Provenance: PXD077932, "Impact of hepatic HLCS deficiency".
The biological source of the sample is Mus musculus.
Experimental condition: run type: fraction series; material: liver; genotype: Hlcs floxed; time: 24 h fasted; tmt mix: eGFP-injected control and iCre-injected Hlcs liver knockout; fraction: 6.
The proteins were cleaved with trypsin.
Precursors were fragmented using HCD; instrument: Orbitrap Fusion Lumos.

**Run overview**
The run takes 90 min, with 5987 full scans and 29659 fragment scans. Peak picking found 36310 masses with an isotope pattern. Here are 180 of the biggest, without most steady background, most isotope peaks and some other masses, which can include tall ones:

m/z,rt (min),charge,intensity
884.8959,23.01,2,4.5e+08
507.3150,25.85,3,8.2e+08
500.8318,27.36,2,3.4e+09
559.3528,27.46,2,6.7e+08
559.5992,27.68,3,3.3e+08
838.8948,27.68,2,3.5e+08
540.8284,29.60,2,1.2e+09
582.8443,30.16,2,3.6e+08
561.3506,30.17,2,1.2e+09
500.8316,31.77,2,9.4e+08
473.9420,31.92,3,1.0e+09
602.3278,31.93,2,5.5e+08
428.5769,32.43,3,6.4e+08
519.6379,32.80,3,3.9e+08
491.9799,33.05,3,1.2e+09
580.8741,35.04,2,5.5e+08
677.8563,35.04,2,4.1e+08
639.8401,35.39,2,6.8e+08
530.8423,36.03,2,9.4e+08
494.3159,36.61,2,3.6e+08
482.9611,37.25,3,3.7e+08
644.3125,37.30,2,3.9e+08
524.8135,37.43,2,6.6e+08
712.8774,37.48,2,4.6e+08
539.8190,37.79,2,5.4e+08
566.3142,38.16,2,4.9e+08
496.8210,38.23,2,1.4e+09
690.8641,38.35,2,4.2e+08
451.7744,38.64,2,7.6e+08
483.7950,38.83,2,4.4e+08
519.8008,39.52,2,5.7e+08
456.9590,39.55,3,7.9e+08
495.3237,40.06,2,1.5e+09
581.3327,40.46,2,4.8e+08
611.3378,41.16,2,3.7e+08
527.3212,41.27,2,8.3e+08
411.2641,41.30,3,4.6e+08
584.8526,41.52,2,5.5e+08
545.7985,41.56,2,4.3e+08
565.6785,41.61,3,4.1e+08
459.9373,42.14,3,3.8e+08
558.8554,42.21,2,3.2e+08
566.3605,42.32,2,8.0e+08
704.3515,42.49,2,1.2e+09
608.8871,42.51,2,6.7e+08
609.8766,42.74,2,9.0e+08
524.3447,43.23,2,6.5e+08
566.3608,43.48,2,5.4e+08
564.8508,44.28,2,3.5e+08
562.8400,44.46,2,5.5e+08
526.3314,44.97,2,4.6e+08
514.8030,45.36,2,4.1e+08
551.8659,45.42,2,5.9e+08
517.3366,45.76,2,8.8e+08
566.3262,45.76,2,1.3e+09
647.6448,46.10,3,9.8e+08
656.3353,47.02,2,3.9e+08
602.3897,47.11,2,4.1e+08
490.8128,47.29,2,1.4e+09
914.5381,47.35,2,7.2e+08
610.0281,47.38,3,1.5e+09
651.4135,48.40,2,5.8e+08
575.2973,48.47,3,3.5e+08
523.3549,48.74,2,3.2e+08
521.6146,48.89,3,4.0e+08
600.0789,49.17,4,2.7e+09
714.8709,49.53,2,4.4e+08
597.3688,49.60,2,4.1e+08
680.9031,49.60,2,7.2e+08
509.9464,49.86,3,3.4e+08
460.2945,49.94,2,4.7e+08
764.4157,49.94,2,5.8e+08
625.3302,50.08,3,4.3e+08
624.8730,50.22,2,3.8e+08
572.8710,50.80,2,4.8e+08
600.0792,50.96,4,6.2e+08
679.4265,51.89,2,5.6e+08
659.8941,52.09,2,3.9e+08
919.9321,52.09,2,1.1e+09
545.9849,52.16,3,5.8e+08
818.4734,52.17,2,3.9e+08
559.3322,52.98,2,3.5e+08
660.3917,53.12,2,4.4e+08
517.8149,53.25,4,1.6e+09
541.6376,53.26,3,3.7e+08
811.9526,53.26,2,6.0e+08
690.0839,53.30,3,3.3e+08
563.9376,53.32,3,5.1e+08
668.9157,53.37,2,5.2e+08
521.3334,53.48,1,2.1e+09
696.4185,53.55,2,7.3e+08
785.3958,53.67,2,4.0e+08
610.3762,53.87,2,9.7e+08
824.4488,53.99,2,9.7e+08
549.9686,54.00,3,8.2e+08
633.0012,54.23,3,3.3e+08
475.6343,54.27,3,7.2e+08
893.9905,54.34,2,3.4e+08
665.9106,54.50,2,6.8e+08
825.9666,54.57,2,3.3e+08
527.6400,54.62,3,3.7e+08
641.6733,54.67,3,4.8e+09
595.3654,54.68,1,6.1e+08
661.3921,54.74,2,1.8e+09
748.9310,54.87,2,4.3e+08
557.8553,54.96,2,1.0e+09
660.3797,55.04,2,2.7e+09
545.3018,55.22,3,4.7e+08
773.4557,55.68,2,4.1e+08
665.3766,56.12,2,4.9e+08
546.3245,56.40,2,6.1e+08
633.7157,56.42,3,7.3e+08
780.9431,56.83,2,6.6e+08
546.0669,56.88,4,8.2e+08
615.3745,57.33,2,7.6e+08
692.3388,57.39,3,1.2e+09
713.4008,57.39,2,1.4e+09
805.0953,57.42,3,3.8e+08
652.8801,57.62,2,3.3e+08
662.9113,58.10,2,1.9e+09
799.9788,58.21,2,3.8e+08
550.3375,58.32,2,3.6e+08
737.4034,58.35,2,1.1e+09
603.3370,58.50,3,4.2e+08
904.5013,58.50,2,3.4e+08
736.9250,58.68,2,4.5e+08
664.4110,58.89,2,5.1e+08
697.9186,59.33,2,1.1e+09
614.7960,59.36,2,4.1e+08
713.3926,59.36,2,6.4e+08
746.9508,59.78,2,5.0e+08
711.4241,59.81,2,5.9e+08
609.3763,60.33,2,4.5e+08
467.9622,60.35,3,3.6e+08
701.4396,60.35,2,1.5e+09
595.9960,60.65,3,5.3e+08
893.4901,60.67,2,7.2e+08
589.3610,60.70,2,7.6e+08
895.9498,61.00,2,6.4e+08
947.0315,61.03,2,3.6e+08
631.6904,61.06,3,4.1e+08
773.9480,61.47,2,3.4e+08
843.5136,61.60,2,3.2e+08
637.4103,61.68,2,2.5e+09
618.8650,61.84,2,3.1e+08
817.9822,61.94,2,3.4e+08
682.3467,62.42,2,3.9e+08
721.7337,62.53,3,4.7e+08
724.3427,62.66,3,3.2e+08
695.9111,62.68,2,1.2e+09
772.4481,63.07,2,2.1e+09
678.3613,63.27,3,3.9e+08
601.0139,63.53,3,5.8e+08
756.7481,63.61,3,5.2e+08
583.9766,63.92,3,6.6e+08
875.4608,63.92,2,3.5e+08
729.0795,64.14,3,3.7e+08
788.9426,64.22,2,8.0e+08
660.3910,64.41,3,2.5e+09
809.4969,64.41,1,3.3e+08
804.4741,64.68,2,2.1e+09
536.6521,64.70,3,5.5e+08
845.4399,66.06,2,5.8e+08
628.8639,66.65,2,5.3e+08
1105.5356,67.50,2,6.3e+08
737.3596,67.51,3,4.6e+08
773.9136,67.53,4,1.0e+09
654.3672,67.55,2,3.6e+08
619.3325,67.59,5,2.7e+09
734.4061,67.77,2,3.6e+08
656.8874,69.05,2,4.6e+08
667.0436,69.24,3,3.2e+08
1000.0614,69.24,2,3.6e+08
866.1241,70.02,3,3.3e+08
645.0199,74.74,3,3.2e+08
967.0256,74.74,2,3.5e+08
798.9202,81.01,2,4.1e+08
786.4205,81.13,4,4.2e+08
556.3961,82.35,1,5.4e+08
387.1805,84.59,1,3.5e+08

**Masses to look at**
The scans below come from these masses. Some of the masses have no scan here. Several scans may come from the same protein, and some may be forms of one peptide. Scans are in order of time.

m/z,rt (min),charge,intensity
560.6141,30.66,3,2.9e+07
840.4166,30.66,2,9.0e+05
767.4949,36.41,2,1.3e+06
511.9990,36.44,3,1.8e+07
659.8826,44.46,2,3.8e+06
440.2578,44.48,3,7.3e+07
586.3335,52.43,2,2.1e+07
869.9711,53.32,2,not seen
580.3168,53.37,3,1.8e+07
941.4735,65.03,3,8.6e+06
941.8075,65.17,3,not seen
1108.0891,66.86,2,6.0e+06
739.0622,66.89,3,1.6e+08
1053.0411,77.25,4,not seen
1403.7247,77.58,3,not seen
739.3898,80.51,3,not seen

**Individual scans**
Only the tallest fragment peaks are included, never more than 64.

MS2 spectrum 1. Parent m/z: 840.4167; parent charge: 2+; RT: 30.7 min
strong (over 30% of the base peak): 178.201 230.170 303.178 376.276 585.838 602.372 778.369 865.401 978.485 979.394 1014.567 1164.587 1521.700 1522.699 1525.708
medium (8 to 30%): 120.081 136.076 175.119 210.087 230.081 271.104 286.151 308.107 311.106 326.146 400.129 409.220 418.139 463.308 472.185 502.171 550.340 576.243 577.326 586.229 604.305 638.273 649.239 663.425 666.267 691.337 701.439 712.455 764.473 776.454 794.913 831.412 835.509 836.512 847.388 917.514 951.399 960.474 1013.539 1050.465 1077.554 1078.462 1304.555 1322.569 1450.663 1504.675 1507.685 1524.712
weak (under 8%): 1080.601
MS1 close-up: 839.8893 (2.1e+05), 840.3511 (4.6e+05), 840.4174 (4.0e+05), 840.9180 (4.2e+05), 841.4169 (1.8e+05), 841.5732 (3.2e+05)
Top hit: FC[+57.0215]SDRPSEVPEK[+229.1629] (99%)
Source protein: Acyl-coenzyme A diphosphatase NUDT19 (Nudt19, P11930)
Identified fragments: 120.081 imm F, 230.170 cleaved tag, 308.107 b_2, 376.276 y_1, 577.326 y_8-NH3^2+, 585.838 y_8^2+, 602.372 y_3, 638.273 a_5, 649.239 b_5-NH3, 666.267 b_5, 701.439 y_4, 831.412 p-H2O^2+, 917.514 y_6, 951.399 a_8, 979.394 b_8, 1014.567 y_7, 1050.465 a_9, 1078.462 b_9, 1304.555 b_11

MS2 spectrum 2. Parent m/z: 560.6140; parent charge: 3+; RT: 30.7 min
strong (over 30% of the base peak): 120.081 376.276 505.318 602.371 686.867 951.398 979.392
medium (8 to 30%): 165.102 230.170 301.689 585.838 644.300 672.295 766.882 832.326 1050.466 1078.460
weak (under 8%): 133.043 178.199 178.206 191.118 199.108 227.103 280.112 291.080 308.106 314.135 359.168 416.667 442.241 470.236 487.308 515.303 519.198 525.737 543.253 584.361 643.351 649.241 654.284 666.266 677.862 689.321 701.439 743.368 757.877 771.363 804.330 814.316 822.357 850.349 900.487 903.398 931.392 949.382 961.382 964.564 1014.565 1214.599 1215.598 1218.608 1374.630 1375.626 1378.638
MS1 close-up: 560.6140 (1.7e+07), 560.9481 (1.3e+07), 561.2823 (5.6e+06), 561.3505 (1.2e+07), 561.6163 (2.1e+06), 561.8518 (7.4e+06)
The same neutral mass as scan 1, in a different charge state and at about the same time. Recurring here: scan 1's b_5, b_8, b_9, y_1, y_3, y_4, y_7 and y_8^2+.
Top hit: FC[+57.0215]SDRPSEVPEK[+229.1629] (99%)
Source protein: Acyl-coenzyme A diphosphatase NUDT19 (Nudt19, P11930)
Identified fragments: 120.081 imm F, 133.043 imm C(cam), 199.108 internal PE-CO, 227.103 internal PE, 230.170 cleaved tag, 280.112 a_2, 301.689 y_3^2+, 308.106 b_2, 314.135 internal PSE, 359.168 internal SDR, 376.276 y_1, 470.236 internal RPSE, 487.308 y_2-H2O, 505.318 y_2, 519.198 internal C[+57.0215]SDR, 584.361 y_3-H2O, 585.838 y_8^2+, 602.371 y_3, 643.351 y_9^2+, 649.241 b_5-NH3, 666.266 b_5, 677.862 y_10-H2O^2+, 686.867 y_10^2+, 701.439 y_4, 757.877 y_11-H2O^2+, 766.882 y_11^2+, 822.357 a_7, 850.349 b_7, 900.487 y_6-NH3, 951.398 a_8, 961.382 b_8-H2O, 979.392 b_8, 1014.565 y_7, 1050.466 a_9, 1078.460 b_9

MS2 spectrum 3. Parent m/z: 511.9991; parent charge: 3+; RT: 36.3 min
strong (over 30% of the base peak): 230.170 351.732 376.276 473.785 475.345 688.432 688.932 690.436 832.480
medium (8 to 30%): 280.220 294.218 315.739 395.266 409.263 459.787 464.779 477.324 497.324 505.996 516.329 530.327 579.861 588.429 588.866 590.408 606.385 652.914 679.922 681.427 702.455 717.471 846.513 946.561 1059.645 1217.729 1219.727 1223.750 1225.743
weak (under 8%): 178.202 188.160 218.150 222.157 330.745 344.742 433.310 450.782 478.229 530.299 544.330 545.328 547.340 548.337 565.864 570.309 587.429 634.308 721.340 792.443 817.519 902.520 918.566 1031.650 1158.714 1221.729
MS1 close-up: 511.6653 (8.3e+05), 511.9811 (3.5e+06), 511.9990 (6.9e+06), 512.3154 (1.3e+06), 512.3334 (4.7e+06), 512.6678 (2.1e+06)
Top hit: [+229.1629]-K[+229.1629]TEEIVK[+229.1629] (99%)
Source protein: Acyl-coenzyme A diphosphatase NUDT19 (Nudt19, P11930)
Identified fragments: 230.170 cleaved tag, 294.218 b_1^2+, 344.742 b_2^2+, 376.276 y_1, 409.263 b_3^2+, 464.779 b_4-H2O^2+, 473.785 b_4^2+, 475.345 y_2, 505.996 p-H2O^3+, 530.327 b_5^2+, 579.861 b_6^2+, 587.429 b_1, 588.429 y_3, 717.471 y_4, 817.519 b_3, 846.513 y_5, 918.566 a_4, 946.561 b_4, 1031.650 a_5, 1059.645 b_5, 1158.714 b_6

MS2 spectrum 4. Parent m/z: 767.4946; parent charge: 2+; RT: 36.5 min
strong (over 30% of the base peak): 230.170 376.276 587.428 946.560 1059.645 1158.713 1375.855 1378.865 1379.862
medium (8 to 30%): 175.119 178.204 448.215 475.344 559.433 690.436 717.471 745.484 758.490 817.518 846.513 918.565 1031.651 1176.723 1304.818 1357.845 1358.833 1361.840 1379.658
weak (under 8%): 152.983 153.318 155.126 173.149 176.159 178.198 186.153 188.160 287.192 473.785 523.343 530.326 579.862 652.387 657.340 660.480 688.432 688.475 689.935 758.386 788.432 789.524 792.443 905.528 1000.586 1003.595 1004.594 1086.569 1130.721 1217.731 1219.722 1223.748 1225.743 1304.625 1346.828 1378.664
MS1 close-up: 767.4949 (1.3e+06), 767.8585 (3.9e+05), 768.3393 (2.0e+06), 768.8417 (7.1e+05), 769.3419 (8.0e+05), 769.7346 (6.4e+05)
Same neutral mass as scan 3, at another charge and at about the same time. Recurring here: scan 3's b_5, b_5^2+, b_6, b_6^2+, y_1, y_2, y_4 and y_5.
Top hit: [+229.1629]-K[+229.1629]TEEIVK[+229.1629] (98%)
Source protein: Acyl-coenzyme A diphosphatase NUDT19 (Nudt19, P11930)
Identified fragments: 230.170 cleaved tag, 376.276 y_1, 473.785 b_4^2+, 475.344 y_2, 530.326 b_5^2+, 559.433 a_1, 579.862 b_6^2+, 587.428 b_1, 660.480 a_2, 688.475 b_2, 717.471 y_4, 758.490 p-H2O^2+, 789.524 a_3, 817.518 b_3, 846.513 y_5, 918.565 a_4, 946.560 b_4, 1031.651 a_5, 1059.645 b_5, 1130.721 a_6, 1158.713 b_6

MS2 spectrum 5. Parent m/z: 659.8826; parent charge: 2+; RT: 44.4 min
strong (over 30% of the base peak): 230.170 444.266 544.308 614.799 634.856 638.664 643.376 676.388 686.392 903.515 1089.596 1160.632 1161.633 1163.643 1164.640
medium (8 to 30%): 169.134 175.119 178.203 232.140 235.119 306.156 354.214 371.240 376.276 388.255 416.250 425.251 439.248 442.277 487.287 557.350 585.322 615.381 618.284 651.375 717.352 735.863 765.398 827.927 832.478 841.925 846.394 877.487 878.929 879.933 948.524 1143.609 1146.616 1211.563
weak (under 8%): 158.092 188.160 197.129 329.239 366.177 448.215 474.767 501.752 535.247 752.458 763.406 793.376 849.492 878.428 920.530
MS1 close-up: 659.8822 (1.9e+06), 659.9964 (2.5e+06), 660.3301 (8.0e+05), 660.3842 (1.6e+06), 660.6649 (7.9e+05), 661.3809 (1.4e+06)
Top hit: [+229.1629]-WAGVPHAPVR (99%)
Source protein: Urocanate hydratase (Uroc1, Q8VC12)
Identified fragments: 158.092 y_1-NH3, 175.119 y_1, 230.170 cleaved tag, 306.156 internal PHA, 354.214 y_3-NH3, 371.240 y_3, 388.255 a_1, 416.250 b_1, 425.251 y_4-NH3, 439.248 b_6^2+, 442.277 y_4, 474.767 b_7^2+, 487.287 b_2, 544.308 b_3, 615.381 a_4, 643.376 b_4, 651.375 p-NH3^2+, 676.388 y_6, 832.478 y_8, 849.492 a_6, 877.487 b_6, 903.515 y_9, 920.530 a_7, 948.524 b_7
Apparently also in the isolation window: [+229.1629]-VDLEPEREVM[+15.9949]SSEGR, charge 3, m/z 660.00; its peaks: 232.140 y_2, 444.266 b_2, 448.215 y_4, 535.247 y_5, 557.350 b_3, 686.392 b_4

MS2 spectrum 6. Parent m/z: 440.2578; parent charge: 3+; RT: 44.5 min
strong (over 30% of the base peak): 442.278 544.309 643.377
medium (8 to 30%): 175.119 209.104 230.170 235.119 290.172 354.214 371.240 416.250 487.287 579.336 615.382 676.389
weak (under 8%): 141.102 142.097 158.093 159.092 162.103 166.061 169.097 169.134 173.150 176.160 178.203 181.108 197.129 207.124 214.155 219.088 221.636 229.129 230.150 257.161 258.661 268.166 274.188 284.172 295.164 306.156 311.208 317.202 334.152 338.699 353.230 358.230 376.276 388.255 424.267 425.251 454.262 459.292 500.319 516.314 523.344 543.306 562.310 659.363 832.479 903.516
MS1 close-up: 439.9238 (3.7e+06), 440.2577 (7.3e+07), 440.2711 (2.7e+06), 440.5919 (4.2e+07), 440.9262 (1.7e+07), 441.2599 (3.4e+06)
Same neutral mass as scan 5, at another charge and at about the same time. Shared peaks include scan 5's b_3, b_4, y_1, y_3, y_4, y_6, y_8 and y_9.
Top hit: [+229.1629]-WAGVPHAPVR (99%)
Source protein: Urocanate hydratase (Uroc1, Q8VC12)
Identified fragments: 141.102 internal AP-CO, 158.093 y_1-NH3, 159.092 imm W, 169.097 internal AP, 169.134 internal VP-CO, 175.119 y_1, 181.108 internal HA-CO, 197.129 internal VP, 207.124 internal PH-CO, 209.104 internal HA, 230.170 cleaved tag, 235.119 internal PH, 257.161 y_2-NH3, 268.166 internal APV, 274.188 y_2, 290.172 y_5^2+, 306.156 internal PHA, 338.699 y_6^2+, 353.230 y_3-H2O, 354.214 y_3-NH3, 371.240 y_3, 388.255 a_1, 416.250 b_1, 424.267 y_4-H2O, 425.251 y_4-NH3, 442.278 y_4, 459.292 a_2, 487.287 b_2, 516.314 a_3, 544.309 b_3, 562.310 y_5-NH3, 579.336 y_5, 615.382 a_4, 643.377 b_4, 659.363 y_6-NH3, 676.389 y_6, 832.479 y_8, 903.516 y_9

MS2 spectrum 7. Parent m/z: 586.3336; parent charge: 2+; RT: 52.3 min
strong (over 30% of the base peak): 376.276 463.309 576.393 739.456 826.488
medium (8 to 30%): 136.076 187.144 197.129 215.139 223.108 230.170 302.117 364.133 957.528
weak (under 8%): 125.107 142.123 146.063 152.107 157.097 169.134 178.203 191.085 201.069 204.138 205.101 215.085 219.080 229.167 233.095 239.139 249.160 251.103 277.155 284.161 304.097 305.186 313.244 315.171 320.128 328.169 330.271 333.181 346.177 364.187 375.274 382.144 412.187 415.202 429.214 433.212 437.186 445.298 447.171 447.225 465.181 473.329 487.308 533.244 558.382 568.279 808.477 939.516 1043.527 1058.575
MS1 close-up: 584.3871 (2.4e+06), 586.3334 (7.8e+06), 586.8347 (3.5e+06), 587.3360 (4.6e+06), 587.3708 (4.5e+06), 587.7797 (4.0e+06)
Top hit: LTMSYLSK[+229.1629] (99%)
Source protein: Urocanate hydratase (Uroc1, Q8VC12)
Identified fragments: 136.076 imm Y, 187.144 a_2, 191.085 internal MS-CO, 197.129 b_2-H2O, 201.069 internal MS-H2O, 205.101 internal TM-CO, 215.085 internal TM-H2O, 215.139 b_2, 219.080 internal MS, 223.108 internal SY-CO, 230.170 cleaved tag, 233.095 internal TM, 249.160 internal YL-CO, 251.103 internal SY, 277.155 internal YL, 302.117 internal TMS-H2O, 320.128 internal TMS, 328.169 b_3-H2O, 346.177 b_3, 364.133 internal MSY-H2O, 364.187 internal SYL, 376.276 y_1, 382.144 internal MSY, 415.202 b_4-H2O, 433.212 b_4, 445.298 y_2-H2O, 463.309 y_2, 558.382 y_3-H2O, 576.393 y_3, 739.456 y_4, 808.477 y_5-H2O, 826.488 y_5, 939.516 y_6-H2O, 957.528 y_6, 1058.575 y_7

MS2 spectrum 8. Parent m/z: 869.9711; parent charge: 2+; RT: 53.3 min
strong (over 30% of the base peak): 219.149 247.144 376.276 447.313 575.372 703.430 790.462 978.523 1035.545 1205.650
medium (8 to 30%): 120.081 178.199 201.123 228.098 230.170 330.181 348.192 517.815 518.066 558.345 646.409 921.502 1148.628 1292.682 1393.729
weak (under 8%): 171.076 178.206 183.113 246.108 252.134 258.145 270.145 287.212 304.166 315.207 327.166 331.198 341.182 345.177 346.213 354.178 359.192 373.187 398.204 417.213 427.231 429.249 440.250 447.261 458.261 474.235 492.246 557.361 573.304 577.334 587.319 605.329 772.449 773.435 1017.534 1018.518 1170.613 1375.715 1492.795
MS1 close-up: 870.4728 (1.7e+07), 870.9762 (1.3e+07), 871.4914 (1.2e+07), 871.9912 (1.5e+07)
Top hit: VFVTSGLGGMSGAQAK[+229.1629] (99%)
Source protein: Urocanate hydratase (Uroc1, Q8VC12)
Identified fragments: 120.081 imm F, 183.113 internal VT-H2O, 201.123 internal VT, 219.149 a_2, 228.098 internal TSG-H2O, 230.170 cleaved tag, 246.108 internal TSG, 247.144 b_2, 258.145 internal SGL, 330.181 internal FVT-H2O, 345.177 internal VTSG, 346.213 b_3, 348.192 internal FVT, 359.192 internal TSGL, 376.276 y_1, 429.249 b_4-H2O, 447.261 b_4, 447.313 y_2, 557.361 y_3-H2O, 558.345 y_3-NH3, 573.304 b_6-H2O, 575.372 y_3, 646.409 y_4, 703.430 y_5, 772.449 y_6-H2O, 773.435 y_6-NH3, 790.462 y_6, 921.502 y_7, 978.523 y_8, 1017.534 y_9-H2O, 1035.545 y_9, 1148.628 y_10, 1205.650 y_11, 1292.682 y_12, 1375.715 y_13-H2O, 1393.729 y_13, 1492.795 y_14

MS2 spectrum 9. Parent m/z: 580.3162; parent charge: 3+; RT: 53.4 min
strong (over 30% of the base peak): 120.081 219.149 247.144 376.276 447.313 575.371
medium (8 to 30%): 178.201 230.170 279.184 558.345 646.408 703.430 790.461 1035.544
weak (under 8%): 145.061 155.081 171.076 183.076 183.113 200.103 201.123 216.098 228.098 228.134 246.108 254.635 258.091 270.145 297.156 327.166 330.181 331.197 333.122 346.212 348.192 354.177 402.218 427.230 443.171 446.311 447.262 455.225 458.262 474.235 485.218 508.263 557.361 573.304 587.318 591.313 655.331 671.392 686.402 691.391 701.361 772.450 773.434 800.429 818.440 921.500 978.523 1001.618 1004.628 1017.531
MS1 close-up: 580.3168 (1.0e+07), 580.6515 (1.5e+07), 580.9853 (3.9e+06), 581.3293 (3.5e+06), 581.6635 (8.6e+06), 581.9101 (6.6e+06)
Same neutral mass as scan 8, at another charge and at about the same time. The peaks in common include scan 8's y_2, y_3, y_4, y_5, y_6, y_7, y_8 and y_9.
Top hit: VFVTSGLGGMSGAQAK[+229.1629] (99%)
Source protein: Urocanate hydratase (Uroc1, Q8VC12)
Identified fragments: 120.081 imm F, 145.061 internal SG, 183.113 internal VT-H2O, 200.103 internal AQ, 201.123 internal VT, 216.098 internal SGA, 219.149 a_2, 228.098 internal TSG-H2O, 228.134 internal GLG, 230.170 cleaved tag, 246.108 internal TSG, 247.144 b_2, 330.181 internal FVT-H2O, 333.122 internal GGMS, 346.212 b_3, 348.192 internal FVT, 376.276 y_1, 447.262 b_4, 447.313 y_2, 557.361 y_3-H2O, 558.345 y_3-NH3, 573.304 b_6-H2O, 575.371 y_3, 591.313 b_6, 646.408 y_4, 686.402 y_5-NH3, 703.430 y_5, 772.450 y_6-H2O, 773.434 y_6-NH3, 790.461 y_6, 800.429 b_9-H2O, 818.440 b_9, 921.500 y_7, 978.523 y_8, 1017.531 y_9-H2O, 1035.544 y_9

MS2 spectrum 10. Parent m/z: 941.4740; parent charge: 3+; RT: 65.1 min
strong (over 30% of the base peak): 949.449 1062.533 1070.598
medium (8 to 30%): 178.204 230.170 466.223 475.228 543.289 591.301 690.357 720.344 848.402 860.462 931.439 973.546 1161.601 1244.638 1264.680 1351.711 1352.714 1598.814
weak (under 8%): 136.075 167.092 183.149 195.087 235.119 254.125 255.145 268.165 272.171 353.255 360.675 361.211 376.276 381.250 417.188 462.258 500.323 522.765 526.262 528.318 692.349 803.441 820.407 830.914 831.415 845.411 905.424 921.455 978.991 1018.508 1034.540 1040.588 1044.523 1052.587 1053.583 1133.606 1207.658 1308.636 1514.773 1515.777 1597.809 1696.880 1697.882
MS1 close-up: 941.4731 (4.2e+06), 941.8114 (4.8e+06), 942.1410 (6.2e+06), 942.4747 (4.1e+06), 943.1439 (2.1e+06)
Top hit: [+229.1629]-MTEEQTLVM[+15.9949]YSGHPLGLFPSSPR (99%)
Source protein: Urocanate hydratase (Uroc1, Q8VC12)
Identified fragments: 136.075 imm Y, 167.092 internal GH-CO, 195.087 internal GH, 230.170 cleaved tag, 235.119 internal HP, 255.145 y_2-NH3, 268.165 internal PLG, 272.171 y_2, 361.211 b_1, 381.250 internal PLGL, 462.258 b_2, 526.262 y_5-NH3, 528.318 internal PLGLF, 543.289 y_5, 591.301 b_3, 690.357 y_6, 692.349 a_4, 720.344 b_4, 803.441 y_7, 820.407 a_5, 831.415 y_15^2+, 848.402 b_5, 860.462 y_8, 921.455 a_6, 931.439 b_6-H2O, 949.449 b_6, 973.546 y_9, 1034.540 a_7, 1044.523 b_7-H2O, 1052.587 y_10-H2O, 1062.533 b_7, 1070.598 y_10, 1133.606 a_8, 1161.601 b_8, 1207.658 y_11, 1244.638 b_9-CH4SO, 1264.680 y_12, 1308.636 b_9, 1351.711 y_13, 1352.714 y_13 isotope, 1514.773 y_14, 1515.777 y_14 isotope, 1597.809 y_15-CH4SO, 1598.814 y_15-CH4SO isotope, 1696.880 y_16-CH4SO, 1697.882 y_16-CH4SO isotope

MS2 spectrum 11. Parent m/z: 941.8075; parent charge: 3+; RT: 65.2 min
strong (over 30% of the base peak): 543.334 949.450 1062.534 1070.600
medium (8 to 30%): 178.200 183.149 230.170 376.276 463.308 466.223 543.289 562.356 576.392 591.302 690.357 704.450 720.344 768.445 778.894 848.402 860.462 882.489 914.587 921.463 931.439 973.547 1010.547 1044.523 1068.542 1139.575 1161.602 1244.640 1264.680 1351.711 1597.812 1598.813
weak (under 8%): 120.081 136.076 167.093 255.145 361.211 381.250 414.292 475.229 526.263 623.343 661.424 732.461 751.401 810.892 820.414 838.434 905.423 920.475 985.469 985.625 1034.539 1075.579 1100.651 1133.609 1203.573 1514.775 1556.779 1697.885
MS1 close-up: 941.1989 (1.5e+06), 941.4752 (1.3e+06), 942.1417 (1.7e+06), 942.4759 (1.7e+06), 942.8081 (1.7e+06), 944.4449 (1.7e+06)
Top hit: [+229.1629]-MTEEQTLVM[+15.9949]YSGHPLGLFPSSPR isolated at M+1 (99%)
Source protein: Urocanate hydratase (Uroc1, Q8VC12)
Identified fragments: 120.081 imm F, 136.076 imm Y, 230.170 cleaved tag, 255.145 y_2-NH3, 361.211 b_1, 381.250 internal PLGL, 526.263 y_5-NH3, 543.289 y_5, 591.302 b_3, 690.357 y_6, 720.344 b_4, 848.402 b_5, 860.462 y_8, 931.439 b_6-H2O, 949.450 b_6, 973.547 y_9, 1034.539 a_7, 1044.523 b_7-H2O, 1062.534 b_7, 1070.600 y_10, 1133.609 a_8, 1161.602 b_8, 1244.640 b_9-CH4SO, 1264.680 y_12, 1351.711 y_13, 1514.775 y_14, 1597.812 y_15-CH4SO, 1598.813 y_15-CH4SO isotope

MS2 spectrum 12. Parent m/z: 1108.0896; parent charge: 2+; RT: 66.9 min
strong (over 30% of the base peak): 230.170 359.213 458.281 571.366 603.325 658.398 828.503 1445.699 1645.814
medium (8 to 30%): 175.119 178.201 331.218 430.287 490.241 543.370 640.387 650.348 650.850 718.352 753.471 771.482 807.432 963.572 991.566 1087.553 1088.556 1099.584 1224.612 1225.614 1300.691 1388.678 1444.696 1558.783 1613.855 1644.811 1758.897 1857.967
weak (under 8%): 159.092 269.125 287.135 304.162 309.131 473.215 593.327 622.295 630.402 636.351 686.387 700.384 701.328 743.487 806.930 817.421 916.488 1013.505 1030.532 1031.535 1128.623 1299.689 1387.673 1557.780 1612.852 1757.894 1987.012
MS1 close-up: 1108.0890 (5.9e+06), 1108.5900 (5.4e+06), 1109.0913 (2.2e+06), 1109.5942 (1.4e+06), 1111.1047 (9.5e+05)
Top hit: [+229.1629]-EVLSLGYHGNVVDLWER (99%)
Source protein: Urocanate hydratase (Uroc1, Q8VC12)
Identified fragments: 159.092 imm W, 175.119 y_1, 230.170 cleaved tag, 287.135 y_2-NH3, 304.162 y_2, 309.131 internal HGN, 331.218 a_1, 359.213 b_1, 430.287 a_2, 458.281 b_2, 473.215 y_3-NH3, 490.241 y_3, 543.370 a_3, 571.366 b_3, 593.327 b_9^2+, 603.325 y_4, 630.402 a_4, 640.387 b_4-H2O, 650.348 b_10^2+, 650.850 b_10^2+ isotope, 658.398 b_4, 701.328 y_5-NH3, 718.352 y_5, 743.487 a_5, 753.471 b_5-H2O, 771.482 b_5, 806.930 b_13^2+, 817.421 y_6, 828.503 b_6, 916.488 y_7, 963.572 a_7, 991.566 b_7, 1013.505 y_8-NH3, 1030.532 y_8, 1031.535 y_8 isotope, 1087.553 y_9, 1088.556 y_9 isotope, 1099.584 p-NH3^2+, 1128.623 b_8, 1224.612 y_10, 1225.614 y_10 isotope, 1299.689 b_10, 1300.691 b_10 isotope, 1387.673 y_11, 1444.696 y_12, 1557.780 y_13, 1612.852 b_13, 1644.811 y_14, 1757.894 y_15

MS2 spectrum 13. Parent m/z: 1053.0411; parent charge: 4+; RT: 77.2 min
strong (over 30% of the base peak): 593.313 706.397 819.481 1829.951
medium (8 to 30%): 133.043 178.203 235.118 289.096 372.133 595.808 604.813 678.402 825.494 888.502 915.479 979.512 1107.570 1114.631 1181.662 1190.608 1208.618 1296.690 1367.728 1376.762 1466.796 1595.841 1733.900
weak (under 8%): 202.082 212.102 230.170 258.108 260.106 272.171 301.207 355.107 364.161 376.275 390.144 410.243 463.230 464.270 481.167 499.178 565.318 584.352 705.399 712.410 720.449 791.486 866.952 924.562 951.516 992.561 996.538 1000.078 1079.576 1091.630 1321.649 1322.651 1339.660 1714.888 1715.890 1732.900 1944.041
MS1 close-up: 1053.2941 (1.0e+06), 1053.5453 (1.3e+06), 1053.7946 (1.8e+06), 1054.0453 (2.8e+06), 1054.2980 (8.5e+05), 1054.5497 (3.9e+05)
Top hit: [+229.1629]-AYEIIC[+57.0215]QTMQENSGLVVTLPHEVADEQVLQQALRP (99%)
Source protein: Urocanate hydratase (Uroc1, Q8VC12)
Identified fragments: 133.043 imm C(cam), 202.082 internal NS, 230.170 cleaved tag, 235.118 internal PH, 258.108 internal QE, 260.106 internal MQ, 272.171 y_2, 289.096 internal C[+57.0215]Q, 301.207 b_1, 364.161 internal PHE, 372.133 internal C[+57.0215]QT-H2O, 390.144 internal C[+57.0215]QT, 463.230 internal PHEV, 464.270 b_2, 565.318 a_3, 584.352 y_5, 593.313 b_3, 678.402 a_4, 706.397 b_4, 712.410 y_6, 791.486 a_5, 819.481 b_5, 825.494 y_7, 866.952 y_15^2+, 915.479 y_16^2+, 924.562 y_8, 951.516 a_6, 979.512 b_6, 1079.576 a_7, 1107.570 b_7, 1181.662 y_10, 1190.608 b_8-H2O, 1208.618 b_8, 1296.690 y_11, 1321.649 b_9-H2O, 1322.651 b_9-H2O isotope, 1339.660 b_9, 1367.728 y_12, 1466.796 y_13, 1595.841 y_14, 1714.888 y_15-H2O, 1715.890 y_15-H2O isotope, 1732.900 y_15, 1733.900 y_15 isotope, 1829.951 y_16

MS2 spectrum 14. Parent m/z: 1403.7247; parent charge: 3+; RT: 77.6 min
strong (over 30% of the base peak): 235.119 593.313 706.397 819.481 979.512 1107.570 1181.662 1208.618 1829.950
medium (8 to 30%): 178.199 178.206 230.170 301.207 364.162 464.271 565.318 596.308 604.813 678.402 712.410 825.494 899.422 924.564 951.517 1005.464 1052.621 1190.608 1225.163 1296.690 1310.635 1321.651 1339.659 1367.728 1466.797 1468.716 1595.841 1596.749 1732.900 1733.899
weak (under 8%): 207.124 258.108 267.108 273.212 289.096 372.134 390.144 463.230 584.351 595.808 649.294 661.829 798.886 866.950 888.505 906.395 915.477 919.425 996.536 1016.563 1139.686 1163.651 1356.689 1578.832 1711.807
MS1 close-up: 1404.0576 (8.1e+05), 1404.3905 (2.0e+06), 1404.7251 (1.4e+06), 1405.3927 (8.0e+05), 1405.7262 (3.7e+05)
Same neutral mass as scan 13, in a different charge state and at about the same time. Recurring here: that scan's y_11, y_12, y_13, y_14, y_15, y_15^2+, y_16 and y_16^2+.
Top hit: [+229.1629]-AYEIIC[+57.0215]QTMQENSGLVVTLPHEVADEQVLQQALRP (99%)
Source protein: Urocanate hydratase (Uroc1, Q8VC12)
Identified fragments: 207.124 internal PH-CO, 230.170 cleaved tag, 235.119 internal PH, 258.108 internal QE, 267.108 internal HE, 273.212 a_1, 289.096 internal C[+57.0215]Q, 301.207 b_1, 364.162 internal PHE, 372.134 internal C[+57.0215]QT-H2O, 390.144 internal C[+57.0215]QT, 463.230 internal PHEV, 464.271 b_2, 565.318 a_3, 584.351 y_5, 593.313 b_3, 649.294 internal PHEVAD, 678.402 a_4, 706.397 b_4, 712.410 y_6, 819.481 b_5, 825.494 y_7, 866.950 y_15^2+, 915.477 y_16^2+, 924.564 y_8, 951.517 a_6, 979.512 b_6, 1052.621 y_9, 1107.570 b_7, 1163.651 y_10-H2O, 1181.662 y_10, 1190.608 b_8-H2O, 1208.618 b_8, 1296.690 y_11, 1321.651 b_9-H2O, 1339.659 b_9, 1367.728 y_12, 1466.797 y_13, 1595.841 y_14, 1596.749 b_11, 1732.900 y_15, 1733.899 y_15 isotope, 1829.950 y_16

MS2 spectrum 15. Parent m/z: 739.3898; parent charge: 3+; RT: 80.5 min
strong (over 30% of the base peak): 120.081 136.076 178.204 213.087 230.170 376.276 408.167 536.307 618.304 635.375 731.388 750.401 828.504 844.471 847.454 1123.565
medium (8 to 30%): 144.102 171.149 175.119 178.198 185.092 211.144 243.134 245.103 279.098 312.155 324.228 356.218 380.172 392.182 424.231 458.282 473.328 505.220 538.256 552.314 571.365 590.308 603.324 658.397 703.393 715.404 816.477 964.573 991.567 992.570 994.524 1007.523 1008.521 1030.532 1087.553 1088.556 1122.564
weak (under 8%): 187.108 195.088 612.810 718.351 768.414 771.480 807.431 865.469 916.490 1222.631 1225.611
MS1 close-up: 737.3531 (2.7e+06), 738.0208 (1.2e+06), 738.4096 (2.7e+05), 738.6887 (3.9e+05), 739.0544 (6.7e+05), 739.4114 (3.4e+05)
Top hit: [+229.1629]-EVLSLGYHGN[+0.9840]VVDLWER (20%) / [+229.1629]-EVLSLGYHGNVVDLWER isolated at M+1 (10%) / other (70%)
A deamidated peptide is hard to tell from a heavier isotope of the unmodified one.
Source protein: Urocanate hydratase (Uroc1, Q8VC12), if the peptide is right
Identified fragments under the best match: 136.076 imm Y, 175.119 y_1, 230.170 cleaved tag, 458.282 b_2, 571.365 b_3, 603.324 y_4, 658.397 b_4, 718.351 y_5, 771.480 b_5, 807.431 b_13^2+, 828.504 b_6, 916.490 y_7, 991.567 b_7, 1225.611 y_10

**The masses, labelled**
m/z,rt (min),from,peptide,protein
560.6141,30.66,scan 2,FC[+57.0215]SDRPSEVPEK[+229.1629],Nudt19
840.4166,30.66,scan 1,FC[+57.0215]SDRPSEVPEK[+229.1629],Nudt19
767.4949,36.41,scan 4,[+229.1629]-K[+229.1629]TEEIVK[+229.1629],Nudt19
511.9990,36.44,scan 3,[+229.1629]-K[+229.1629]TEEIVK[+229.1629],Nudt19
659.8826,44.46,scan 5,[+229.1629]-WAGVPHAPVR,Uroc1
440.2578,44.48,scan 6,[+229.1629]-WAGVPHAPVR,Uroc1
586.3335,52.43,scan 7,LTMSYLSK[+229.1629],Uroc1
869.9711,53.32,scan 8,VFVTSGLGGMSGAQAK[+229.1629],Uroc1
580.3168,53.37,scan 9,VFVTSGLGGMSGAQAK[+229.1629],Uroc1
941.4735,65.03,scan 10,[+229.1629]-MTEEQTLVM[+15.9949]YSGHPLGLFPSSPR,Uroc1
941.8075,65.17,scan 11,[+229.1629]-MTEEQTLVM[+15.9949]YSGHPLGLFPSSPR isolated at M+1,Uroc1
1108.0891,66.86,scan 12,[+229.1629]-EVLSLGYHGNVVDLWER,Uroc1
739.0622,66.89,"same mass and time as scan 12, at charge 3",[+229.1629]-EVLSLGYHGNVVDLWER,Uroc1
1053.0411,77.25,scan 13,[+229.1629]-AYEIIC[+57.0215]QTMQENSGLVVTLPHEVADEQVLQQALRP,Uroc1
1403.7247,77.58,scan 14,[+229.1629]-AYEIIC[+57.0215]QTMQENSGLVVTLPHEVADEQVLQQALRP,Uroc1
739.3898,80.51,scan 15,[+229.1629]-EVLSLGYHGN[+0.9840]VVDLWER (only a guess),"Uroc1, if the peptide is right"

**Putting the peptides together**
- Scans 1, 2, 3 and 4: 2 peptides of Acyl-coenzyme A diphosphatase NUDT19 (Nudt19, P11930). These scans cover residues 258-269 and 307-313 of its 357 residues.
- Scans 5, 6, 7, 8, 9, 10, 11, 12, 13 and 14: 6 peptides of Urocanate hydratase (Uroc1, Q8VC12). These scans cover residues 23-32, 140-170, 243-258, 308-324 and 642-676 of its 676 residues. Scan 15 may belong here too.